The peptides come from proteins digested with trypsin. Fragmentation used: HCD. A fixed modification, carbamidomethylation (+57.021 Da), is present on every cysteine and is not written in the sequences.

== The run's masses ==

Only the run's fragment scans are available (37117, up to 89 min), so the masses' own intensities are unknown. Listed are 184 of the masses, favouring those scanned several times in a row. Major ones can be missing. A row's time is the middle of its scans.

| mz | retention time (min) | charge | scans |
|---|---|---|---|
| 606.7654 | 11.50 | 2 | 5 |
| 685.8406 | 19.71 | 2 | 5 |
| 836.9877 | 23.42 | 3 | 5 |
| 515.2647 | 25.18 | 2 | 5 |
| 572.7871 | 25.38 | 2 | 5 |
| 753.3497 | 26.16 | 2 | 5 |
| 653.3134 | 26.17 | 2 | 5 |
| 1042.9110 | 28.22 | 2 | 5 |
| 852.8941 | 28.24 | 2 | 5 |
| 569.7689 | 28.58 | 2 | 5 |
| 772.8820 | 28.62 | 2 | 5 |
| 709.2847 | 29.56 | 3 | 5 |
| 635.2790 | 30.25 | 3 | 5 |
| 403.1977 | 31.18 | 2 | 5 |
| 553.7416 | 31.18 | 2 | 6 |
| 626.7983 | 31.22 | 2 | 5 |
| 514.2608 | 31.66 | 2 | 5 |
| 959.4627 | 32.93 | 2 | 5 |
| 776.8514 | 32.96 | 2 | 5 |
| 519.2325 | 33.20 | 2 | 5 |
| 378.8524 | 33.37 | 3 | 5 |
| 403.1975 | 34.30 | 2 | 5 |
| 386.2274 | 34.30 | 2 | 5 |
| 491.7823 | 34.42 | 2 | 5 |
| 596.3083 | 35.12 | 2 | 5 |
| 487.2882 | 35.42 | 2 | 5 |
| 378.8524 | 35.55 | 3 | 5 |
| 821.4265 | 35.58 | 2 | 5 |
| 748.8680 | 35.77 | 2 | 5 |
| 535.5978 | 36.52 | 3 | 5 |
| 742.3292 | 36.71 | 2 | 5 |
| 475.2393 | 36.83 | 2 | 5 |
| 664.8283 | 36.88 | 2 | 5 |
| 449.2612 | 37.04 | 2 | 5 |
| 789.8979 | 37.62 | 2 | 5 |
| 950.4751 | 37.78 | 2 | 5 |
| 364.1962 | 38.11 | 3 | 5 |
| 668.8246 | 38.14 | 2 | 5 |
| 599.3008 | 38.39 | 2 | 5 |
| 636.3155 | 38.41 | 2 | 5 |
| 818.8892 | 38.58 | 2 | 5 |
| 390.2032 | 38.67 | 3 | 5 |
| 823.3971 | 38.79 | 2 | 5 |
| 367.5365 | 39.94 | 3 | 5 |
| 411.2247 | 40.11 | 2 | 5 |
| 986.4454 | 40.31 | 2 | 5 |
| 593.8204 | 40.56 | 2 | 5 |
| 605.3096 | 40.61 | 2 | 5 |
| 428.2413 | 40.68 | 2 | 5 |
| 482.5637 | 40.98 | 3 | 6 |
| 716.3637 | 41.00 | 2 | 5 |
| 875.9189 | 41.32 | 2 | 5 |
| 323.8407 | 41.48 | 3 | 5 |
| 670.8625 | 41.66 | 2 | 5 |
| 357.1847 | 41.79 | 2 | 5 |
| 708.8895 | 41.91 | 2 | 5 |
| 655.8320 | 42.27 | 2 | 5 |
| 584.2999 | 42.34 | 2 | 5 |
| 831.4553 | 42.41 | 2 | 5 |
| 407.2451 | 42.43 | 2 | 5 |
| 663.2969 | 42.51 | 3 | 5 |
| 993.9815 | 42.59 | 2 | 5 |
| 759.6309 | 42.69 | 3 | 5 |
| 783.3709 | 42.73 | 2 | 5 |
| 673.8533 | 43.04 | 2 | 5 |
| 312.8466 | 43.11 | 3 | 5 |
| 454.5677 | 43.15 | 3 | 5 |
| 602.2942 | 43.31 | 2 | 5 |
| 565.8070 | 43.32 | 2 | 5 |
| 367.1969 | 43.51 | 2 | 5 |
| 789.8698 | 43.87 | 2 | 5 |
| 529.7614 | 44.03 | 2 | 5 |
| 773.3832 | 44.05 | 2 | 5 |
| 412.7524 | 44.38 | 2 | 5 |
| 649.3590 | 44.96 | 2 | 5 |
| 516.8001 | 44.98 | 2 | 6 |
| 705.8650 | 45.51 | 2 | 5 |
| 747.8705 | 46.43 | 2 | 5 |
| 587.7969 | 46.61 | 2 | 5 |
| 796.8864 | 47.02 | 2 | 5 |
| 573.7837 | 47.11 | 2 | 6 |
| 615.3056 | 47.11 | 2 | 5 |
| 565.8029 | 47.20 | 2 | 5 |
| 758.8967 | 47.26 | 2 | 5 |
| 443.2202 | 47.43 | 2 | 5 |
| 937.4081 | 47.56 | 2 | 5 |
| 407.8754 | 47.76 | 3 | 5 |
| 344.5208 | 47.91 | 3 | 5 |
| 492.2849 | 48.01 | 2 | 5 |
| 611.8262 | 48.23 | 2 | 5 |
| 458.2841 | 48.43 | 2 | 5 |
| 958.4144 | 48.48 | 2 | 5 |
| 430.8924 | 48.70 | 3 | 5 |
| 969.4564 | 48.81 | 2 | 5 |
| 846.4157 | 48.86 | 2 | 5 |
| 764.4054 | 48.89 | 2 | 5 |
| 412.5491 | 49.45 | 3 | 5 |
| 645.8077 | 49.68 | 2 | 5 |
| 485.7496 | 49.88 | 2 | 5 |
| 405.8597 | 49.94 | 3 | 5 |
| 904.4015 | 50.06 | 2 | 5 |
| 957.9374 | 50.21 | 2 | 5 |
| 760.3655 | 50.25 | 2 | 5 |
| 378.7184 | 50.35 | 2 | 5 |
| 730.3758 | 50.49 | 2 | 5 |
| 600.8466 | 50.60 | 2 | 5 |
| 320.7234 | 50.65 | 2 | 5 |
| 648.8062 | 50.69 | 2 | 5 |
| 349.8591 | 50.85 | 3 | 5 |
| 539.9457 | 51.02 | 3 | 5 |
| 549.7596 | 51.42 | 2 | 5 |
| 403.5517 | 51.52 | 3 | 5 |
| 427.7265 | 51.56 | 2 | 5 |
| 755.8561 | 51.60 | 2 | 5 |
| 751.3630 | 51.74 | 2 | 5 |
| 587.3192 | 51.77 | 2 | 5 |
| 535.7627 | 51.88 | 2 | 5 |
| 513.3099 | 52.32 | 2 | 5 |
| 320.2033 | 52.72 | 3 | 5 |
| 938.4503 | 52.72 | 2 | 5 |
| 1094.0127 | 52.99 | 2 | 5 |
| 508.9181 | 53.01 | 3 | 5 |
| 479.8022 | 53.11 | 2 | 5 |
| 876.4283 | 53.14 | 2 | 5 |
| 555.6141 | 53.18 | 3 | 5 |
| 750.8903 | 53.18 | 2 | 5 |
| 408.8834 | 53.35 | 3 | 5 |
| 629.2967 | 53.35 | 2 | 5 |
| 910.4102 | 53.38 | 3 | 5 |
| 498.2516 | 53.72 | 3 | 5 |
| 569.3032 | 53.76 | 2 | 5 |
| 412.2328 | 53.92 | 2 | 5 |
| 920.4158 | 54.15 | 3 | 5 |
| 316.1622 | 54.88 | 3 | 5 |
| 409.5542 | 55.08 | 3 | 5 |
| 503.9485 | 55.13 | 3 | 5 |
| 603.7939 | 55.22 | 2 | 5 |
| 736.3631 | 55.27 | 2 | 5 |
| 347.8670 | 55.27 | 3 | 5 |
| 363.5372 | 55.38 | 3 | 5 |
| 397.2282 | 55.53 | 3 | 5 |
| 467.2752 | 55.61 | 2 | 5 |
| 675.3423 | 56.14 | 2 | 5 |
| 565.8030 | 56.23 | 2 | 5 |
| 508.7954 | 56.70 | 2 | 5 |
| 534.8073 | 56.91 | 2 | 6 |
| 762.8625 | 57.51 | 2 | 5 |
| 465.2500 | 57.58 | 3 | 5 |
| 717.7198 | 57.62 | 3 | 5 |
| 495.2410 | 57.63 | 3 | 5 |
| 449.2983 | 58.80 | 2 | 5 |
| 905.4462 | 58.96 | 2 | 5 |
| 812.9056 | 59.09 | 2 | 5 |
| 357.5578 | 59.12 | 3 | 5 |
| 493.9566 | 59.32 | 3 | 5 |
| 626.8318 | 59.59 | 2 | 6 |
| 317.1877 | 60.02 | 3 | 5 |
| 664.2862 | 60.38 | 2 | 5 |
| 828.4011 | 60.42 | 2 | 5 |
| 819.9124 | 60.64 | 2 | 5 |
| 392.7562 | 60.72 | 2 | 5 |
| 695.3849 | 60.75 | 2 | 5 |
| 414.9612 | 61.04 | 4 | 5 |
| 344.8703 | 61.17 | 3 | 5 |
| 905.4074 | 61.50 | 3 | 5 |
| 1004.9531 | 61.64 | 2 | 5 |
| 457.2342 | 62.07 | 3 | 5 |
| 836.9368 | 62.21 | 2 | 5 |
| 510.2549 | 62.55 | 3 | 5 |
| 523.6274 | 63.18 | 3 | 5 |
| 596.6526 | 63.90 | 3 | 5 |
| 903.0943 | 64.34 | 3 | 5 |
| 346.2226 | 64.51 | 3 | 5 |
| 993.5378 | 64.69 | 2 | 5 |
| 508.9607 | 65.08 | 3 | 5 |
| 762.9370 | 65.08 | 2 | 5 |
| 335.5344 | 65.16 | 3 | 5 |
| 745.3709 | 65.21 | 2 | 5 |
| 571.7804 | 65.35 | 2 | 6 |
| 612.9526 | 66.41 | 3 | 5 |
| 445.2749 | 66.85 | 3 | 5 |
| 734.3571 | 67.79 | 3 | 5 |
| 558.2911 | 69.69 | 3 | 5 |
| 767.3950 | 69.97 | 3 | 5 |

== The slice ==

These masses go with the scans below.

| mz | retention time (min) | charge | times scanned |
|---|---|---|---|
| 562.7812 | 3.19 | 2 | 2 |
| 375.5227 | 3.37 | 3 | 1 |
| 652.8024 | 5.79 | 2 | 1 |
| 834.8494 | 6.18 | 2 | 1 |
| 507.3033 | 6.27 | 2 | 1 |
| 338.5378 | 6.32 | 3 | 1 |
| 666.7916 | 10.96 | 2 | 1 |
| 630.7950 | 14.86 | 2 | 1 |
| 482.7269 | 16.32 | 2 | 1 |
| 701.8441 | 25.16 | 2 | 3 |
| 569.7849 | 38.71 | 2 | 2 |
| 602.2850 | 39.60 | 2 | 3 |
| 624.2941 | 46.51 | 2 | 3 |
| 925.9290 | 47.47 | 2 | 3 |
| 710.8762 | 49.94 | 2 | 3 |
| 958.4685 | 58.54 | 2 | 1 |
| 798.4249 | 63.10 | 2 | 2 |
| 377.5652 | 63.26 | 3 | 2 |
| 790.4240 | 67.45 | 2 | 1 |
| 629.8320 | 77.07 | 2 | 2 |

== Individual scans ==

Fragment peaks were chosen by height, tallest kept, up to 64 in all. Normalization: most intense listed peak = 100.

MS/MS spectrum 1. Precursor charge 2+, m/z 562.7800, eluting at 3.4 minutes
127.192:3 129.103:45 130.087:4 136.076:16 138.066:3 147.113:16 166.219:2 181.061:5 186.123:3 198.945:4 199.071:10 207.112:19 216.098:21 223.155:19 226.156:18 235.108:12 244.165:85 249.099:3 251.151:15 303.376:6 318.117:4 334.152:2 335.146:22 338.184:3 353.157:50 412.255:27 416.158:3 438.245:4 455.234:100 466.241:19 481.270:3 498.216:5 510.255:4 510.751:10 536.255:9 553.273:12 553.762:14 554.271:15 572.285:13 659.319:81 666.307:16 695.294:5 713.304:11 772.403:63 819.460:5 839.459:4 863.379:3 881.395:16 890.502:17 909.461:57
Annotation: y(1)+ +K (147.113) | y(2)+ +P (244.165) | y(4)+ +PA (412.255) | y(5)+ +C (572.285) | y(6)+ +S (659.319) | y(7)+ +I (772.403) | y(8)+ +H (909.461) | y(8)++ (455.234) | b(2)+ +SQ (216.098) | b(3)+ +H (353.157) | b(4)+ +I (466.241) | b(5)+ +S (553.273) | b(6)+ +C (713.304) | b(8)+ +PA (881.395) | y(1)-H2O+ (129.103) | y(1)-NH3+ (130.087) | y(2)-H2O+ (226.156) | y(9)-H2O++ (510.255) | y(9)-NH3++ (510.751) | b(2)-NH3+ (199.071) | b(3)-H2O+ (335.146) | b(6)-H2O+ (695.294) | b(8)-H2O+ (863.379) | a(4)+ (438.245) | prec-NH3++ (554.271) | int(HI-CO) (223.155) | int(HI) (251.151) | int(HIS) (338.184) | int(SCPA) (416.158) | int(HISC) (498.216)
Best match: SQHISCPAPK (confident)

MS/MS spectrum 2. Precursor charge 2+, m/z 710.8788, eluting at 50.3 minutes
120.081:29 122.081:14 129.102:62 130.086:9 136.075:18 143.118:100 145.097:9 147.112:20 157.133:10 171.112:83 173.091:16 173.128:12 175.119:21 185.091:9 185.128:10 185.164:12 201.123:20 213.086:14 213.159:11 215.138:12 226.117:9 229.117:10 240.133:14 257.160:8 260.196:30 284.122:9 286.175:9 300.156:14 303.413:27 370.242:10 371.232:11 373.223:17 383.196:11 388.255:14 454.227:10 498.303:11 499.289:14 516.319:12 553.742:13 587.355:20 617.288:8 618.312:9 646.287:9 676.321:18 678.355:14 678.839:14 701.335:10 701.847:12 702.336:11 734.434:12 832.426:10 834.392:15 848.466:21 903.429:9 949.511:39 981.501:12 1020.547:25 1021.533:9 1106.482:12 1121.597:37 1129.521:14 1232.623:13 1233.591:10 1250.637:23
Annotation: y(2)+ +KL (260.196) | y(3)+ +Q (388.255) | y(4)+ +Q (516.319) | y(5)+ +A (587.355) | y(7)+ +NF (848.466) | y(8)+ +T (949.511) | y(9)+ +A (1020.547) | y(10)+ +T (1121.597) | y(11)+ +E (1250.637) | b(2)+ +AV (171.112) | b(3)+ +E (300.156) | b(8)+ (834.392) | y(3)-H2O+ (370.242) | y(3)-NH3+ (371.232) | y(4)-H2O+ (498.303) | y(4)-NH3+ (499.289) | y(11)-H2O+ (1232.623) | y(11)-NH3+ (1233.591) | b(4)-H2O+ (383.196) | b(5)-H2O+ (454.227) | a(2)+ (143.118) | int(TA-CO) (145.097) | int(TA) (173.091) | int(VE-CO) (201.123) | int(VE) (229.117) | int(QK) (257.160) | imm(F) (120.081)
Best match: AVETATNFAQQKL (confident)

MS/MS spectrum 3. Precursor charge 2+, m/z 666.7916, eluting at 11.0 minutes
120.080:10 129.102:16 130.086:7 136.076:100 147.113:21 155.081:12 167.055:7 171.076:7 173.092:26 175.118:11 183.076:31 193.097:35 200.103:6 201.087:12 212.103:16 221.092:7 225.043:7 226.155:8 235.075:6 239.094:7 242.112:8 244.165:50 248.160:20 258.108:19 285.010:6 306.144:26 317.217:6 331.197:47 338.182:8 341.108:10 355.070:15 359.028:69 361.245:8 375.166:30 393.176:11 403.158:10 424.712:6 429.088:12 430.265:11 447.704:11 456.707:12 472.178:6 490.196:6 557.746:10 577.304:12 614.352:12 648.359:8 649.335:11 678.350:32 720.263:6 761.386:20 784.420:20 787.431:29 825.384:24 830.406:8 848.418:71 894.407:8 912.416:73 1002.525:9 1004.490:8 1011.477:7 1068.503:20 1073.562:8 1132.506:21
Annotation: y(1)+ +K (147.113) | y(2)+ +P (244.165) | y(3)+ +S (331.197) | y(4)+ +V (430.265) | y(5)+ +M[Oxidation] (577.304) | y(6)+ +T (678.350) | y(7)+ +M[Oxidation] (825.384) | y(8)+ +S (912.416) | y(8)++ (456.707) | y(10)+ +GY (1132.506) | b(2)+ +EA (201.087) | b(3)+ +G (258.108) | y(1)-H2O+ (129.102) | y(1)-NH3+ (130.086) | y(2)-H2O+ (226.155) | y(6)-CH4SO+ (614.352) | y(7)-CH4SO+ (761.386) | y(8)-CH4SO+ (848.418) | y(8)-H2O+ (894.407) | y(8)-CH4SO++ (424.712) | y(8)-H2O++ (447.704) | y(9)-CH4SO+ (1011.477) | y(10)-CH4SO+ (1068.503) | y(10)-H2O++ (557.746) | b(2)-H2O+ (183.076) | b(4)-H2O+ (403.158) | b(5)-H2O+ (490.196) | a(2)+ (173.092) | int(GY-CO) (193.097) | int(GY) (221.092) | int(SM[Oxidation]) (235.075) | imm(Y) (136.076)
Best match: EAGYSM[Oxidation]TM[Oxidation]VSPK (confident)

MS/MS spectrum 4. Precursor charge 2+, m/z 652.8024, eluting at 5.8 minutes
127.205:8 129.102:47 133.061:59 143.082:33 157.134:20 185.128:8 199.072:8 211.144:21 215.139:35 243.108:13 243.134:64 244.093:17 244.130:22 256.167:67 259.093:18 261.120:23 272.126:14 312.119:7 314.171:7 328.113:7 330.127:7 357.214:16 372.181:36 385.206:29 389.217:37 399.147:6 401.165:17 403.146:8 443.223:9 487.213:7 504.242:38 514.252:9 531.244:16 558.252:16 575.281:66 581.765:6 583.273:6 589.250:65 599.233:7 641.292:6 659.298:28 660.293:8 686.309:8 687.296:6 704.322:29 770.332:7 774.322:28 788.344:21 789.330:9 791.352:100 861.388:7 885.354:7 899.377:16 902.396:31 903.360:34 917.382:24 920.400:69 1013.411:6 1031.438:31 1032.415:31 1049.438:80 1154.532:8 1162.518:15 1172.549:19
Annotation: y(1)+ +N (133.061) | y(2)+ +Q (261.120) | y(3)+ +K (389.217) | y(4)+ +D (504.242) | y(5)+ +A (575.281) | y(6)+ +E (704.322) | y(7)+ +S (791.352) | y(8)+ +E (920.400) | y(9)+ +E (1049.438) | y(10)+ +I (1162.518) | y(10)++ (581.765) | b(2)+ +AA (143.082) | b(3)+ +I (256.167) | b(4)+ +E (385.206) | b(5)+ +E (514.252) | b(11)+ (1172.549) | y(2)-H2O+ (243.108) | y(2)-NH3+ (244.093) | y(4)-NH3+ (487.213) | y(5)-NH3+ (558.252) | y(6)-H2O+ (686.309) | y(6)-NH3+ (687.296) | y(7)-NH3+ (774.322) | y(8)-H2O+ (902.396) | y(8)-NH3+ (903.360) | y(9)-H2O+ (1031.438) | y(9)-NH3+ (1032.415) | b(6)-H2O+ (583.273) | b(11)-H2O+ (1154.532) | a(4)+ (357.214) | int(AI-CO) (157.134) | int(AI) (185.128) | int(IE-CO) (215.139) | int(IE) (243.134) | int(DK) (244.130) | int(EE) (259.093) | int(AIE) (314.171) | int(SEAD) (403.146) | int(ADKQ) (443.223)
Best match: AAIEESEADKQN (confident)

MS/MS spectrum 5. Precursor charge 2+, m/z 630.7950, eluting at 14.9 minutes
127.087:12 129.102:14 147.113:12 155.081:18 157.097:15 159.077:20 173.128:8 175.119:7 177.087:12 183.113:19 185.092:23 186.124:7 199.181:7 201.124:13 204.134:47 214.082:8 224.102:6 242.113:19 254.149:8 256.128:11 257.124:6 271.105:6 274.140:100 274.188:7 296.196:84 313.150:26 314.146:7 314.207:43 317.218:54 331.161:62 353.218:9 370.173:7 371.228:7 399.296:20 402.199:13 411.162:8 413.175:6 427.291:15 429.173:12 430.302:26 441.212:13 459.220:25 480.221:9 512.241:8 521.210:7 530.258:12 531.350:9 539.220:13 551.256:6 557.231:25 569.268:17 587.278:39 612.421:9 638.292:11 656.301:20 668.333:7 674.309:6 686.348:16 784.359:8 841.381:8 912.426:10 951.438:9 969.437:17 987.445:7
Annotation: y(2)+ +SA (177.087) | y(3)+ +P (274.140) | y(4)+ +G (331.161) | y(5)+ +A (402.199) | y(6)+ +G (459.220) | y(7)+ +A (530.258) | y(8)+ +G (587.278) | y(9)+ +V (686.348) | b(9)+ (674.309) | b(14)+ (987.445) | y(2)-H2O+ (159.077) | y(3)-H2O+ (256.128) | y(4)-H2O+ (313.150) | y(6)-H2O+ (441.212) | y(7)-H2O+ (512.241) | y(8)-H2O+ (569.268) | y(9)-H2O+ (668.333) | b(3)-H2O+ (214.082) | b(4)-H2O+ (271.105) | b(6)-H2O+ (429.173) | b(8)-H2O+ (557.231) | b(9)-H2O+ (656.301) | b(11)-H2O+ (784.359) | b(12)-H2O+ (841.381) | b(14)-H2O+ (969.437) | int(GP-CO) (127.087) | int(VG-CO) (129.102) | int(GP) (155.081) | int(VG) (157.097) | int(PS) (185.092) | int(GPS-H2O) (224.102) | int(GPS) (242.113) | int(GAGA) (257.124)
Best match: GSSGGTGAVGAGAGPSA (confident)

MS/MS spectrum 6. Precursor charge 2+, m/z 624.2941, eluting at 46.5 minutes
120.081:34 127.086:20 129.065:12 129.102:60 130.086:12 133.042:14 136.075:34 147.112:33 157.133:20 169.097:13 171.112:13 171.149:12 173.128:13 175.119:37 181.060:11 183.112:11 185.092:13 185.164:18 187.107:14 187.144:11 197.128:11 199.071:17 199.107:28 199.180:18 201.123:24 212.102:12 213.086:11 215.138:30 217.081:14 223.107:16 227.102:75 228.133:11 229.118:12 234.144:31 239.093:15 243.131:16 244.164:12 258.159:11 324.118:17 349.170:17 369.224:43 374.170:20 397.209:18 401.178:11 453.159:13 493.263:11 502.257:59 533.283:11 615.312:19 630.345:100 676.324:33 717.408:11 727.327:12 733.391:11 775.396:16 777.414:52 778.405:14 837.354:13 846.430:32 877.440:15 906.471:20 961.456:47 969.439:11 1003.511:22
Annotation: y(1)+ +K (147.112) | y(2)+ +S (234.144) | y(3)+ +D (349.170) | y(6)+ +PAI (630.345) | y(7)+ +F (777.414) | y(9)+ +PE (1003.511) | y(9)++ (502.257) | y(1)-H2O+ (129.102) | y(1)-NH3+ (130.086) | b(3)-H2O+ (324.118) | b(4)-H2O+ (453.159) | a(2)+ (217.081) | int(PEF) (374.170) | int(PAID) (397.209) | imm(F) (120.081)
Best match: EDPEFPAIDSK (confident)

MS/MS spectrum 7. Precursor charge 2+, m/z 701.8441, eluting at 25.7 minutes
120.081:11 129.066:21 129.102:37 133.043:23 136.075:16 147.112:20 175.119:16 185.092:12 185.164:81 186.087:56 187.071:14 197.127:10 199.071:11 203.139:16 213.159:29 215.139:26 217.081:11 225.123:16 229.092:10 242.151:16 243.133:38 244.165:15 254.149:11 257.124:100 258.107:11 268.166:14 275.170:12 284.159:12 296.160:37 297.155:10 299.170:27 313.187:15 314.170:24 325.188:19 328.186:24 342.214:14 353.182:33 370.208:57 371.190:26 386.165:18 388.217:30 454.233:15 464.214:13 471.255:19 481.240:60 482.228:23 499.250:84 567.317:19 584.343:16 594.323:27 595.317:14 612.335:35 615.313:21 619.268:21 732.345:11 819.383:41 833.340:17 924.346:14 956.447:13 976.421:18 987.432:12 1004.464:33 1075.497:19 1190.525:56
Annotation: y(1)+ +K (147.112) | y(2)+ +Q (275.170) | y(5)+ +NDD (619.268) | y(6)+ +L (732.345) | y(7)+ +S (819.383) | y(9)+ +GQ (1004.464) | y(10)+ +A (1075.497) | y(11)+ +D (1190.525) | b(2)+ +LV (213.159) | b(3)+ +D (328.186) | y(1)-H2O+ (129.102) | y(9)-NH3+ (987.432) | a(2)+ (185.164) | int(AGQ) (257.124)
Best match: LVDAGQSLNDDQK (confident)

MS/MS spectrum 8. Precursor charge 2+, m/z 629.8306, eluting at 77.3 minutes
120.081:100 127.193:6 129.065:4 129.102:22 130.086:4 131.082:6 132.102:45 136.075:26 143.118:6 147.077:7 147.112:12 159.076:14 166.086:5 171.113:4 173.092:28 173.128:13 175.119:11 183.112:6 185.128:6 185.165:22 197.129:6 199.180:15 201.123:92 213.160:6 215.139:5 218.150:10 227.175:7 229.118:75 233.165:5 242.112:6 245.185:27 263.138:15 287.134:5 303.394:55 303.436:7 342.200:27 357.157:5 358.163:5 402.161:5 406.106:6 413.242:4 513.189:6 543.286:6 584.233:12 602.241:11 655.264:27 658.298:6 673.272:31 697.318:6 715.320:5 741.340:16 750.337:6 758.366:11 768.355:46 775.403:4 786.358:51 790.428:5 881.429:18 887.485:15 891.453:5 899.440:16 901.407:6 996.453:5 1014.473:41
Annotation: y(1)+ +L (132.102) | y(2)+ +I (245.185) | b(2)+ +GA (129.065) | b(4)+ +GT (287.134) | b(5)+ +D (402.161) | b(7)+ +EA (602.241) | b(8)+ +A (673.272) | b(9)+ +L (786.358) | b(10)+ +I (899.440) | b(11)+ +D (1014.473) | y(2)-H2O+ (227.175) | y(3)-H2O+ (342.200) | b(6)-H2O+ (513.189) | b(7)-H2O+ (584.233) | b(8)-H2O+ (655.264) | b(9)-H2O+ (768.355) | b(10)-H2O+ (881.429) | b(11)-H2O+ (996.453) | a(9)+ (758.366) | int(ALID) (413.242)
Best match: GAGTDEAALIDIL (confident)

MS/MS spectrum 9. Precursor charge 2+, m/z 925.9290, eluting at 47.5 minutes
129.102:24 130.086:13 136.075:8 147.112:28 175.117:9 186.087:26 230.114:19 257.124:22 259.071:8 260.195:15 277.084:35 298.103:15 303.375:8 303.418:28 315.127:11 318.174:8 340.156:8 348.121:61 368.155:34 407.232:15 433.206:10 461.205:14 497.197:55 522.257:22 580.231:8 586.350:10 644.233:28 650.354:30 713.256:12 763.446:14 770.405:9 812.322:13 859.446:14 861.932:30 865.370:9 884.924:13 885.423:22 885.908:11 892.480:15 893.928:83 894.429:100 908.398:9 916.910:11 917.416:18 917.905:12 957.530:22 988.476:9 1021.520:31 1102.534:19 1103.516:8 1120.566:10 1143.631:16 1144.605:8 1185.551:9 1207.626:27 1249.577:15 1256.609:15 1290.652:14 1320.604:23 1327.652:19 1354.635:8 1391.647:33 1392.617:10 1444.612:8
Annotation: y(1)+ +K (147.112) | y(2)+ +I (260.195) | y(3)+ +M[Oxidation] (407.232) | y(4)+ +D (522.257) | y(5)+ +K (650.354) | y(6)+ +I (763.446) | y(7)+ +E (892.480) | y(8)+ +E (1021.520) | y(10)+ +SV (1207.626) | y(11)+ +M[Oxidation] (1354.635) | b(4)+ (368.155) | b(5)+ +E (497.197) | b(6)+ +M[Oxidation] (644.233) | b(13)+ (1444.612) | y(1)-H2O+ (129.102) | y(1)-NH3+ (130.086) | y(5)-CH4SO+ (586.350) | y(11)-CH4SO+ (1290.652) | b(6)-CH4SO+ (580.231) | b(7)-H2O+ (713.256) | b(8)-H2O+ (812.322) | prec-CH4SO++ (893.928) | prec-H2O++ (916.910) | prec-NH3++ (917.416) | int(AGQ) (257.124) | int(GQE) (315.127) | prec-CH4SO++ isotope (894.429)
Best match: [Gln->pyro-Glu]-QAGQEM[Oxidation]SVEEIKDM[Oxidation]IK (confident)

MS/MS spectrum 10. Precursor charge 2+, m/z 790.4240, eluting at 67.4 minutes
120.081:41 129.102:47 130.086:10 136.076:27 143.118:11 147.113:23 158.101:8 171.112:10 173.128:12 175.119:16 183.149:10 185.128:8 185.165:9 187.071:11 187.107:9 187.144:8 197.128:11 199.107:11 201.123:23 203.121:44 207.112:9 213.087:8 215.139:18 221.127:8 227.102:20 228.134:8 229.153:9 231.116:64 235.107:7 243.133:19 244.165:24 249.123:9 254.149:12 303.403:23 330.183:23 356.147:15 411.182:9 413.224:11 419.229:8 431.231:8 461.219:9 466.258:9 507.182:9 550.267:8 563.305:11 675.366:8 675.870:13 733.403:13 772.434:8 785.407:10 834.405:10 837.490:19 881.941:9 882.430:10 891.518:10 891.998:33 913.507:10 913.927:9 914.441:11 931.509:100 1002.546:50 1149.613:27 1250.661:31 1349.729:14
Annotation: y(1)+ +K (147.113) | y(5)+ (563.305) | y(7)+ +GL (733.403) | y(9)+ +PT (931.509) | y(9)++ (466.258) | y(10)+ +A (1002.546) | y(11)+ +F (1149.613) | y(12)+ +T (1250.661) | y(13)+ +V (1349.729) | y(13)++ (675.366) | b(2)+ +MV (231.116) | b(3)+ +V (330.183) | b(4)+ +T (431.231) | y(1)-H2O+ (129.102) | y(1)-NH3+ (130.086) | y(2)-NH3+ (229.153) | b(4)-H2O+ (413.224) | a(2)+ (203.121) | int(GL-CO) (143.118) | int(GL) (171.112) | int(VT-CO) (173.128) | int(PT) (199.107) | int(VT) (201.123) | int(TF-CO) (221.127) | int(TF) (249.123) | int(VTFA) (419.229) | imm(F) (120.081)
Best match: MVVTFAPTGLSTEVK (confident)

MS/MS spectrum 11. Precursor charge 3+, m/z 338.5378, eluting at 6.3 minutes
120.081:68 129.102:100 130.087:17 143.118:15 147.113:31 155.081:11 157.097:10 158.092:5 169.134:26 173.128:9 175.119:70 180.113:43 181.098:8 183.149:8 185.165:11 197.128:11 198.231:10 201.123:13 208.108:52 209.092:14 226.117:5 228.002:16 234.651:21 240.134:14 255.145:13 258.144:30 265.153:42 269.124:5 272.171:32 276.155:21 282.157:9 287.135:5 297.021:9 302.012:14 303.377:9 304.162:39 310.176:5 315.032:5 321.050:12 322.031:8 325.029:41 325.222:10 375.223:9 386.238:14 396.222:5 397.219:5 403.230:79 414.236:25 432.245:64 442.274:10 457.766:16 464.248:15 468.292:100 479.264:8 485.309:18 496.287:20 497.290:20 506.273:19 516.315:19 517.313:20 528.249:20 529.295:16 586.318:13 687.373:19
Annotation: y(1)+ +K (147.113) | y(2)+ +E (276.155) | y(3)+ +V (375.223) | y(4)+ +G (432.245) | y(5)+ +P (529.295) | y(5)++ (265.153) | y(6)+ +G (586.318) | y(7)+ +T (687.373) | y(9)++ +KV (457.766) | b(5)+ (485.309) | y(1)-H2O+ (129.102) | y(1)-NH3+ (130.087) | y(2)-H2O+ (258.144) | y(4)-H2O+ (414.236) | int(KVTG) (386.238)
Best match: VKVTGPGVEK (confident)
Likely interfering peptide: GNKPVLVER (3+), giving y(1)+ (175.119) | y(2)+ (304.162) | b(4)+ (397.219) | y(3)+ (403.230) | b(5)+ (496.287) | y(4)+ (516.315)

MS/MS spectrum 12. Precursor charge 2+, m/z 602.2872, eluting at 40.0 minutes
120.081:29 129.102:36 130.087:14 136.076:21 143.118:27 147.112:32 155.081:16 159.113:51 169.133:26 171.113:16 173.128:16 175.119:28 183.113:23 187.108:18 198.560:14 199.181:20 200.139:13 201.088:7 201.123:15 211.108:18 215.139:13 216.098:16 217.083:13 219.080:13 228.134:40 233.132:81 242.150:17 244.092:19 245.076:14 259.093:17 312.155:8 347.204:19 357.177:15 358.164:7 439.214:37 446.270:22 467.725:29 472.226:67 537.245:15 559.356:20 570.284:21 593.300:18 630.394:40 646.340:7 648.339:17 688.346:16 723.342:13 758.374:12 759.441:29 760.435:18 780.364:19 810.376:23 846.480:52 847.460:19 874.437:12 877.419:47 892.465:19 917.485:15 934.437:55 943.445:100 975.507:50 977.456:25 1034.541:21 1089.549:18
Annotation: none
Best match: unidentified
A peptide near this m/z would explain some peaks: LNESEALVTAR (2+), giving y(1)+ (175.119) | b(2)+ (228.134) | y(3)+ (347.204) | b(3)+ (357.177) | y(4)+ (446.270) | y(5)+ (559.356) | y(6)+ (630.394) | y(7)+ (759.441) | y(9)+ (975.507) | y(10)+ (1089.549)

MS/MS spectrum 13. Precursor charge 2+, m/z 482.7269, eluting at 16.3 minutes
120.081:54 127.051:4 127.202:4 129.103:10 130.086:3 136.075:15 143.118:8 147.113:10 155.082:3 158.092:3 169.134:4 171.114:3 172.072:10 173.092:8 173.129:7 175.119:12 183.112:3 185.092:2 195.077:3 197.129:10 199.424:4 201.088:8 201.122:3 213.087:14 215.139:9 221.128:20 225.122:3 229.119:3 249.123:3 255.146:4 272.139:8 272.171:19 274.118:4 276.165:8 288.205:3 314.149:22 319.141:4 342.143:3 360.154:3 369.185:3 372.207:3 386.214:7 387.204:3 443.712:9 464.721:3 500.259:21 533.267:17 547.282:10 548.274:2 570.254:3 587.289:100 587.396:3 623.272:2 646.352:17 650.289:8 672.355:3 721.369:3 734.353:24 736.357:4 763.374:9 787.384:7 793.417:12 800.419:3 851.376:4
Annotation: y(1)+ +R (175.119) | y(2)+ +P (272.171) | y(3)+ +N (386.214) | y(4)+ +N (500.259) | y(5)+ +S (587.289) | y(6)+ +F (734.353) | y(1)-NH3+ (158.092) | y(2)-NH3+ (255.146) | y(3)-NH3+ (369.185) | b(2)-H2O+ (213.087) | b(3)-H2O+ (360.154) | int(TF-CO) (221.128) | int(TF) (249.123) | imm(F) (120.081)
Best match: [Acetyl]-STFSNNPR (confident)

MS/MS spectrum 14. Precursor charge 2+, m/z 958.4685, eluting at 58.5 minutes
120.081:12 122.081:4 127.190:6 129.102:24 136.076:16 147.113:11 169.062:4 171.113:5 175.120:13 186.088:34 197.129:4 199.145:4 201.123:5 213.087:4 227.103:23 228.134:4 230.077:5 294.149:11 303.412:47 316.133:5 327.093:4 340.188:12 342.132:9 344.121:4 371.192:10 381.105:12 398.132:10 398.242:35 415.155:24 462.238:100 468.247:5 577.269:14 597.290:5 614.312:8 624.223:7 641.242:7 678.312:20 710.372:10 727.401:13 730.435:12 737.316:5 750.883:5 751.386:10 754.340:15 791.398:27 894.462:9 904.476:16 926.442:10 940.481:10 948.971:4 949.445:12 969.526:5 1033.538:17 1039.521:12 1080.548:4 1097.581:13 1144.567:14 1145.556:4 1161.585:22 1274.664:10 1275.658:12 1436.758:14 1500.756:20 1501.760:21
Annotation: y(1)+ +K (147.113) | y(2)+ +M[Oxidation] (294.149) | y(4)+ +PA (462.238) | y(5)+ +D (577.269) | y(6)+ +T (678.312) | y(7)+ +L (791.398) | y(8)+ +I (904.476) | y(9)+ +E (1033.538) | y(10)+ +Q (1161.585) | y(11)+ +I (1274.664) | y(13)+ +PE (1500.756) | y(13)++ (750.883) | b(2)+ +AN (186.088) | b(4)+ +ND (415.155) | b(6)+ +PE (641.242) | b(7)+ +I (754.340) | y(1)-H2O+ (129.102) | y(4)-CH4SO+ (398.242) | y(6)-CH4SO+ (614.312) | y(7)-CH4SO+ (727.401) | y(9)-CH4SO+ (969.526) | y(10)-CH4SO+ (1097.581) | y(10)-NH3+ (1144.567) | y(13)-CH4SO+ (1436.758) | b(2)-NH3+ (169.062) | b(4)-NH3+ (398.132) | b(6)-NH3+ (624.223) | b(7)-NH3+ (737.316) | prec-H2O++ (948.971) | prec-NH3++ (949.445) | int(DP) (213.087) | int(PE) (227.103) | int(ND) (230.077) | int(PAM[Oxidation]) (316.133) | int(PEI) (340.188) | int(DPE) (342.132) | int(NND) (344.121) | int(EIQ) (371.192) | int(PEIQ) (468.247) | int(PEIQE) (597.290) | int(PEIQEI) (710.372) | y(13)++ isotope (751.386) | y(11)+ isotope (1275.658) | y(13)+ isotope (1501.760)
Best match: ANNDPEIQEILTDPAM[Oxidation]K at M+1 (confident)

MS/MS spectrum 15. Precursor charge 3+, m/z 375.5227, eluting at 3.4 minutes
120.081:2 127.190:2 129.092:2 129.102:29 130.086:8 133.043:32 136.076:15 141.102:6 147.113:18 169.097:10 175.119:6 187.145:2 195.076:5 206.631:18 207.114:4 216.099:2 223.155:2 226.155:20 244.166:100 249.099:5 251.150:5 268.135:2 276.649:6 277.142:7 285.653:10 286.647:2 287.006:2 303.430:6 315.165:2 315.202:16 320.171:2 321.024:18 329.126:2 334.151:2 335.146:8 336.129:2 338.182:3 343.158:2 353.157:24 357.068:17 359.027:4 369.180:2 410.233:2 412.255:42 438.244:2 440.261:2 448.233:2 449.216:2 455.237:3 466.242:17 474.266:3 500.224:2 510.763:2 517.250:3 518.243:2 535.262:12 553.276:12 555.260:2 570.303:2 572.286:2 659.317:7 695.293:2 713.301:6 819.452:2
The same neutral mass as scan 1, in a different charge state and at about the same time. Shared peaks include scan 1's b(5)+, b(6)+, y(1)+, y(2)+, y(4)+, y(5)+, y(6)+ and y(8)++.
Annotation: y(1)+ +K (147.113) | y(2)+ +P (244.166) | y(3)+ +A (315.202) | y(4)+ +P (412.255) | y(4)++ (206.631) | y(5)+ +C (572.286) | y(5)++ (286.647) | y(6)+ +S (659.317) | y(8)++ +HI (455.237) | b(2)+ +SQ (216.099) | b(3)+ +H (353.157) | b(4)+ +I (466.242) | b(5)+ +S (553.276) | b(5)++ (277.142) | b(6)+ +C (713.301) | y(1)-H2O+ (129.102) | y(1)-NH3+ (130.086) | y(2)-H2O+ (226.155) | y(5)-NH3+ (555.260) | b(3)-H2O+ (335.146) | b(3)-NH3+ (336.129) | b(4)-H2O+ (448.233) | b(4)-NH3+ (449.216) | b(5)-H2O+ (535.262) | b(5)-H2O++ (268.135) | b(6)-H2O+ (695.293) | a(4)+ (438.244) | int(PA-CO) (141.102) | int(PA) (169.097) | int(HI-CO) (223.155) | int(HI) (251.150) | int(HIS-H2O) (320.171) | int(CPA) (329.126) | int(HIS) (338.182) | imm(C(cam)) (133.043)
Best match: SQHISCPAPK (confident)

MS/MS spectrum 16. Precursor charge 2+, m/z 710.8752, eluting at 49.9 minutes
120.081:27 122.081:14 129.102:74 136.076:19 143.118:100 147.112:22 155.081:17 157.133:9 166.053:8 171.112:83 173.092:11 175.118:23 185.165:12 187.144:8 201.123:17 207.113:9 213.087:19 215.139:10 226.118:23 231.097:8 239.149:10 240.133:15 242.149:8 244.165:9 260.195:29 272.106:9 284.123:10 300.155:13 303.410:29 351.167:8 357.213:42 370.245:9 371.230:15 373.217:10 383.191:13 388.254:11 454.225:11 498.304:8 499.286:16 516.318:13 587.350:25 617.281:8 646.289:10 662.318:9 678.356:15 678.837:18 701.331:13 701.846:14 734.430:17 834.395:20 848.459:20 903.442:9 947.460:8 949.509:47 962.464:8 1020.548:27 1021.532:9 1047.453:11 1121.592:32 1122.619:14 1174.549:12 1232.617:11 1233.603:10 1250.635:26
The same precursor as scan 2 and at about the same time. Shared peaks include scan 2's y(3)+, y(4)+, y(5)+, y(7)+, y(8)+, y(9)+, y(10)+ and y(11)+.
Annotation: y(2)+ +KL (260.195) | y(3)+ +Q (388.254) | y(4)+ +Q (516.318) | y(5)+ +A (587.350) | y(7)+ +NF (848.459) | y(8)+ +T (949.509) | y(9)+ +A (1020.548) | y(10)+ +T (1121.592) | y(11)+ +E (1250.635) | b(2)+ +AV (171.112) | b(3)+ +E (300.155) | b(8)+ (834.395) | y(3)-H2O+ (370.245) | y(3)-NH3+ (371.230) | y(4)-H2O+ (498.304) | y(4)-NH3+ (499.286) | y(11)-H2O+ (1232.617) | y(11)-NH3+ (1233.603) | b(4)-H2O+ (383.191) | b(5)-H2O+ (454.225) | a(2)+ (143.118) | int(TA-H2O) (155.081) | int(TA) (173.092) | int(ET-H2O) (213.087) | int(ET) (231.097) | imm(F) (120.081)
Best match: AVETATNFAQQKL (confident)

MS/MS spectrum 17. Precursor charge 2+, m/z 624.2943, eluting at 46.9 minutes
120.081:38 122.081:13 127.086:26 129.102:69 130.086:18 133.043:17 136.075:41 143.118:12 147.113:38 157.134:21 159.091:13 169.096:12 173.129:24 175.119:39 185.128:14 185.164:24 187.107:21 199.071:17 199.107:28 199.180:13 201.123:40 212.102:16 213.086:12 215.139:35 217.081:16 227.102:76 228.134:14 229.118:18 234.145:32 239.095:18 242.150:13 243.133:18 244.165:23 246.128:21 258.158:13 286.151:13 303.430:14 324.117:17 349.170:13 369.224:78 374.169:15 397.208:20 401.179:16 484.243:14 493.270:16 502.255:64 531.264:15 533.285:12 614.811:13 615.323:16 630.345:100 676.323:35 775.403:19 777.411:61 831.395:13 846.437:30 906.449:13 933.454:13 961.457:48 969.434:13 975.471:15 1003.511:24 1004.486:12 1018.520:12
The same precursor as scan 6 and at about the same time. Shared peaks include scan 6's y(1)+, y(2)+, y(3)+, y(6)+, y(7)+, y(9)+ and y(9)++.
Annotation: y(1)+ +K (147.113) | y(2)+ +S (234.145) | y(3)+ +D (349.170) | y(5)+ +AI (533.285) | y(6)+ +P (630.345) | y(7)+ +F (777.411) | y(8)+ +E (906.449) | y(9)+ +P (1003.511) | y(9)++ (502.255) | y(1)-H2O+ (129.102) | y(1)-NH3+ (130.086) | b(3)-H2O+ (324.117) | a(2)+ (217.081) | int(PEF) (374.169) | int(PAID) (397.208) | imm(F) (120.081)
Best match: EDPEFPAIDSK (confident)

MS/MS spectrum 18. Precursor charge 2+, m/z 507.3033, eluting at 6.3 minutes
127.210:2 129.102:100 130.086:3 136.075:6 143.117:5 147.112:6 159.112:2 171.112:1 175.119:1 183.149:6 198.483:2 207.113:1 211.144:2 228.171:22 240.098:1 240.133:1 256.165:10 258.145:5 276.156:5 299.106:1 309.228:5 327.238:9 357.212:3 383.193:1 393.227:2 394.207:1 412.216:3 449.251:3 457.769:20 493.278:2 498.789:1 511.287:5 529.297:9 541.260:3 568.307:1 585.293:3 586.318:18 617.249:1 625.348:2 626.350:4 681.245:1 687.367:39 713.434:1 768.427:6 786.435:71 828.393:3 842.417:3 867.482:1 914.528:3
The same neutral mass as scan 11, at another charge and at about the same time. Shared peaks include that scan's y(1)+, y(2)+, y(5)+, y(6)+, y(7)+ and y(9)++.
Annotation: y(1)+ +K (147.112) | y(2)+ +E (276.156) | y(5)+ +PGV (529.297) | y(6)+ +G (586.318) | y(7)+ +T (687.367) | y(8)+ +V (786.435) | y(9)+ +K (914.528) | y(9)++ (457.769) | b(2)+ +VK (228.171) | b(3)+ +V (327.238) | y(1)-H2O+ (129.102) | y(1)-NH3+ (130.086) | y(2)-H2O+ (258.145) | y(3)-H2O+ (357.212) | y(5)-H2O+ (511.287) | y(6)-H2O+ (568.307) | y(8)-H2O+ (768.427) | y(9)-NH3++ (449.251) | b(2)-NH3+ (211.144) | b(3)-H2O+ (309.228) | prec-NH3++ (498.789) | int(PGVE) (383.193)
Best match: VKVTGPGVEK (confident)

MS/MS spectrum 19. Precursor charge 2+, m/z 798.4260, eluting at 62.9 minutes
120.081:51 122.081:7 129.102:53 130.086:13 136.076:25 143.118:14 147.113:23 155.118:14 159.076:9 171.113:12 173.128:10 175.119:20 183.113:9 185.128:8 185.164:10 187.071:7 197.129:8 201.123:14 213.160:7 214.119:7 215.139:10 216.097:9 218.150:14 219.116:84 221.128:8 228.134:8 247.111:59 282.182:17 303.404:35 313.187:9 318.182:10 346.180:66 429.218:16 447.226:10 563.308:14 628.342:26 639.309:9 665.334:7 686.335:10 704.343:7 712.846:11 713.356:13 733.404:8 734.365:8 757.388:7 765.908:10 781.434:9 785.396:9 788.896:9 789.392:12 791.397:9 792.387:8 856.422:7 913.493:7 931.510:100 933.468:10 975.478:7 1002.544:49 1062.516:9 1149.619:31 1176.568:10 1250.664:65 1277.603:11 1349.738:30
Compared with scan 10, this peptide measures about 16.00 Da heavier. Recurring here: that scan's y(1)+, y(5)+, y(7)+, y(9)+, y(10)+, y(11)+, y(12)+ and y(13)+. Moved by the same mass: that scan's b(3)+ to 346.180, b(4)+ to 447.226.
Annotation: y(1)+ +K (147.113) | y(5)+ (563.308) | y(7)+ +GL (733.404) | y(9)+ +PT (931.510) | y(10)+ +A (1002.544) | y(11)+ +F (1149.619) | y(12)+ +T (1250.664) | y(13)+ +V (1349.738) | b(2)+ +M[Oxidation]V (247.111) | b(3)+ +V (346.180) | b(4)+ +T (447.226) | b(6)+ +FA (665.334) | y(1)-H2O+ (129.102) | y(1)-NH3+ (130.086) | y(9)-H2O+ (913.493) | b(2)-CH4SO+ (183.113) | b(3)-CH4SO+ (282.182) | b(4)-H2O+ (429.218) | a(2)+ (219.116) | a(3)+ (318.182) | int(GL-CO) (143.118) | int(TG) (159.076) | int(GL) (171.113) | int(VT-CO) (173.128) | int(VT) (201.123) | imm(F) (120.081)
Best match: M[Oxidation]VVTFAPTGLSTEVK (confident)

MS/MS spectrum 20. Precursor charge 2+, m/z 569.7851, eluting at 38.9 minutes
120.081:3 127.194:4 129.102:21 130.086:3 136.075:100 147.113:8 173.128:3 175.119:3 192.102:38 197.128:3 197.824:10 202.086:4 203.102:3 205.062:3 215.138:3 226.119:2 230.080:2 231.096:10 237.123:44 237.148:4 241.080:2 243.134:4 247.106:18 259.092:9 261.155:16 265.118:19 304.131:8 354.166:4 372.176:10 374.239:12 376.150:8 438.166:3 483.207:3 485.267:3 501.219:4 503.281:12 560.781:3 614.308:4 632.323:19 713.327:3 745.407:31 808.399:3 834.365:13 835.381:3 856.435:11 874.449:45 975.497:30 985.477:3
Annotation: y(1)+ +K (147.113) | y(2)+ +N (261.155) | y(3)+ +L (374.239) | y(4)+ +E (503.281) | y(5)+ +E (632.323) | y(6)+ +L (745.407) | y(7)+ +E (874.449) | y(8)+ +T (975.497) | b(2)+ +YT (265.118) | y(1)-H2O+ (129.102) | y(1)-NH3+ (130.086) | y(4)-H2O+ (485.267) | y(5)-H2O+ (614.308) | y(7)-H2O+ (856.435) | b(2)-H2O+ (247.106) | b(3)-H2O+ (376.150) | a(2)+ (237.123) | prec-H2O++ (560.781) | int(TE-CO) (203.102) | int(EL-CO) (215.138) | int(TE) (231.096) | int(EE-H2O) (241.080) | int(EL) (243.134) | int(EE) (259.092) | int(ELE-H2O) (354.166) | int(ELE) (372.176) | int(ELEE) (501.219) | imm(Y) (136.075)
Best match: YTELEELNK (confident)

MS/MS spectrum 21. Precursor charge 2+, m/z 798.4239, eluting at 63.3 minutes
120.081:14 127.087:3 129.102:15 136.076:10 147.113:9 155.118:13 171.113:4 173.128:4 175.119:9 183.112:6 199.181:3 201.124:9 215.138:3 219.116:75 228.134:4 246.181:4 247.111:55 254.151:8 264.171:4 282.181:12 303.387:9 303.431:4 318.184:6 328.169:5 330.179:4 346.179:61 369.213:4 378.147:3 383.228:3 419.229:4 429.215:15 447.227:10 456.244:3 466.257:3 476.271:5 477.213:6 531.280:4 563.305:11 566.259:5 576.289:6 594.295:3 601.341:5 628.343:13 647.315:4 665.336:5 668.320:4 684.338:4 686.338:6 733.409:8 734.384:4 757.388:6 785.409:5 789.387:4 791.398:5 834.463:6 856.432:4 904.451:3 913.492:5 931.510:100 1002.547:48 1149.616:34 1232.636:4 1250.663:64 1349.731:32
Same precursor as scan 19 and at about the same time. The peaks in common include scan 19's y(1)+, y(5)+, y(7)+, y(9)+, y(10)+, y(11)+, y(12)+ and y(13)+.
Annotation: y(1)+ +K (147.113) | y(2)+ +V (246.181) | y(4)+ +TE (476.271) | y(5)+ +S (563.305) | y(7)+ +GL (733.409) | y(8)+ +T (834.463) | y(9)+ +P (931.510) | y(9)++ (466.257) | y(10)+ +A (1002.547) | y(11)+ +F (1149.616) | y(12)+ +T (1250.663) | y(13)+ +V (1349.731) | b(2)+ +M[Oxidation]V (247.111) | b(3)+ +V (346.179) | b(4)+ +T (447.227) | b(5)+ +F (594.295) | b(6)+ +A (665.336) | y(1)-H2O+ (129.102) | y(9)-H2O+ (913.492) | b(2)-CH4SO+ (183.112) | b(3)-CH4SO+ (282.181) | b(3)-H2O+ (328.169) | b(4)-CH4SO+ (383.228) | b(4)-H2O+ (429.215) | b(5)-H2O+ (576.289) | a(2)+ (219.116) | a(3)+ (318.184) | a(4)+ (419.229) | int(GL) (171.113) | int(VT-CO) (173.128) | int(VT) (201.124) | int(PTGL) (369.213) | int(PTGLS) (456.244) | imm(F) (120.081)
Best match: M[Oxidation]VVTFAPTGLSTEVK (confident)

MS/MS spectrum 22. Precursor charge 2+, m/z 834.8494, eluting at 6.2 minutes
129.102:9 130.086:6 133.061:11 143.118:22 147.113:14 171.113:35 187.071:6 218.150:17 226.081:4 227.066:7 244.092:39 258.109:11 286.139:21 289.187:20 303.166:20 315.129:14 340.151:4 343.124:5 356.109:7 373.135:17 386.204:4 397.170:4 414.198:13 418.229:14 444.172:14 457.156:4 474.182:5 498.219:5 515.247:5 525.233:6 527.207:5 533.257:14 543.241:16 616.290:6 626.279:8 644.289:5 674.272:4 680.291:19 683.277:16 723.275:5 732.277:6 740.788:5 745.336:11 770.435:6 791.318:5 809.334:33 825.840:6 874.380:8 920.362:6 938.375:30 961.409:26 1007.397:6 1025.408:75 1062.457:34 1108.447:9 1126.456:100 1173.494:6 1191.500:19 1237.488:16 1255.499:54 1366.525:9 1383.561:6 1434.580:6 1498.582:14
Annotation: y(1)+ +K (147.113) | y(2)+ +A (218.150) | y(3)+ +A (289.187) | y(4)+ +E (418.229) | y(5)+ +D (533.257) | y(6)+ +M[Oxidation] (680.291) | y(7)+ +E (809.334) | y(8)+ +E (938.375) | y(9)+ +S (1025.408) | y(10)+ +T (1126.456) | y(11)+ +E (1255.499) | y(12)+ +Q (1383.561) | y(13)+ +D (1498.582) | b(2)+ +VA (171.113) | b(3)+ +D (286.139) | b(4)+ +Q (414.198) | b(5)+ +E (543.241) | b(6)+ +T (644.289) | y(1)-H2O+ (129.102) | y(1)-NH3+ (130.086) | y(5)-H2O+ (515.247) | y(7)-CH4SO+ (745.336) | y(7)-H2O+ (791.318) | y(8)-CH4SO+ (874.380) | y(8)-H2O+ (920.362) | y(9)-CH4SO+ (961.409) | y(9)-H2O+ (1007.397) | y(10)-CH4SO+ (1062.457) | y(10)-H2O+ (1108.447) | y(11)-CH4SO+ (1191.500) | y(11)-H2O+ (1237.488) | y(12)-NH3+ (1366.525) | y(12)-H2O++ (683.277) | y(13)-CH4SO+ (1434.580) | y(13)-H2O++ (740.788) | b(4)-NH3+ (397.170) | b(5)-H2O+ (525.233) | b(6)-H2O+ (626.279) | a(2)+ (143.118) | a(4)+ (386.204) | a(6)+ (616.290) | prec-H2O++ (825.840) | int(AD) (187.071) | int(DQ) (244.092) | int(QE) (258.109) | int(ADQ) (315.129) | int(DQE) (373.135) | int(ADQE) (444.172) | int(DQET) (474.182)
Best match: VADQETSEEM[Oxidation]DEAAK (confident)

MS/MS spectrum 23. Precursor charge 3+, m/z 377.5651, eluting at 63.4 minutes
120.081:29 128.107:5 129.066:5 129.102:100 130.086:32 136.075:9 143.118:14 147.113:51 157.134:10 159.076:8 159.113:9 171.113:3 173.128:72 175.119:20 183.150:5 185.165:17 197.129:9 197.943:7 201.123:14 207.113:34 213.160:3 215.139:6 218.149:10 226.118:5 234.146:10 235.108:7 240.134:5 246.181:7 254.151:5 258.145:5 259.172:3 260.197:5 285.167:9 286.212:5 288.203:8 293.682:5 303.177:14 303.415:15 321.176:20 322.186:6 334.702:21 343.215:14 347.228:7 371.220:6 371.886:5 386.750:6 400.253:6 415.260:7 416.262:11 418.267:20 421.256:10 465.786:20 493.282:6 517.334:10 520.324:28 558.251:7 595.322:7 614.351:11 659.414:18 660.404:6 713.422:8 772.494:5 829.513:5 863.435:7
Annotation: y(1)+ +K (147.113) | y(2)+ +V (246.181) | y(3)+ +T (347.228) | y(4)+ +A (418.267) | y(5)+ +V (517.334) | y(5)++ (259.172) | b(5)+ (614.351) | b(6)+ +V (713.422) | y(1)-H2O+ (129.102) | y(1)-NH3+ (130.086) | y(4)-H2O+ (400.253) | y(4)-NH3++ (201.123) | y(9)-NH3++ (493.282) | b(2)-H2O+ (226.118) | prec-NH3+++ (371.886)
Best match: KDKELVATVK (confident)

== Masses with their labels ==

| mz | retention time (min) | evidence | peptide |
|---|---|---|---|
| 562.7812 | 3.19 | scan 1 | SQHISCPAPK |
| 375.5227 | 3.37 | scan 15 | SQHISCPAPK |
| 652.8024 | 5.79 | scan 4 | AAIEESEADKQN |
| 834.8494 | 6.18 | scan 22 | VADQETSEEM[Oxidation]DEAAK |
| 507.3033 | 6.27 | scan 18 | VKVTGPGVEK |
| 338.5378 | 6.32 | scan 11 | VKVTGPGVEK |
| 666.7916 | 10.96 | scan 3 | EAGYSM[Oxidation]TM[Oxidation]VSPK |
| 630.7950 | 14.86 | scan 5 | GSSGGTGAVGAGAGPSA |
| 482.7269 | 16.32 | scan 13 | [Acetyl]-STFSNNPR |
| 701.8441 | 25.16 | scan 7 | LVDAGQSLNDDQK |
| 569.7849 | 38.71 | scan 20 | YTELEELNK |
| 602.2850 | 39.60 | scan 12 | unassigned |
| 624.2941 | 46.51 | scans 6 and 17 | EDPEFPAIDSK |
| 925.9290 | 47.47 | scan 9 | [Gln->pyro-Glu]-QAGQEM[Oxidation]SVEEIKDM[Oxidation]IK |
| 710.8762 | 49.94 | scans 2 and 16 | AVETATNFAQQKL |
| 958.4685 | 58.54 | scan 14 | ANNDPEIQEILTDPAM[Oxidation]K at M+1 |
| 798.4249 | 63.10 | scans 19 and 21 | M[Oxidation]VVTFAPTGLSTEVK |
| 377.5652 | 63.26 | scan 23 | KDKELVATVK |
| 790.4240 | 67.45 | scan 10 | MVVTFAPTGLSTEVK |
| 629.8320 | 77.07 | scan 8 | GAGTDEAALIDIL |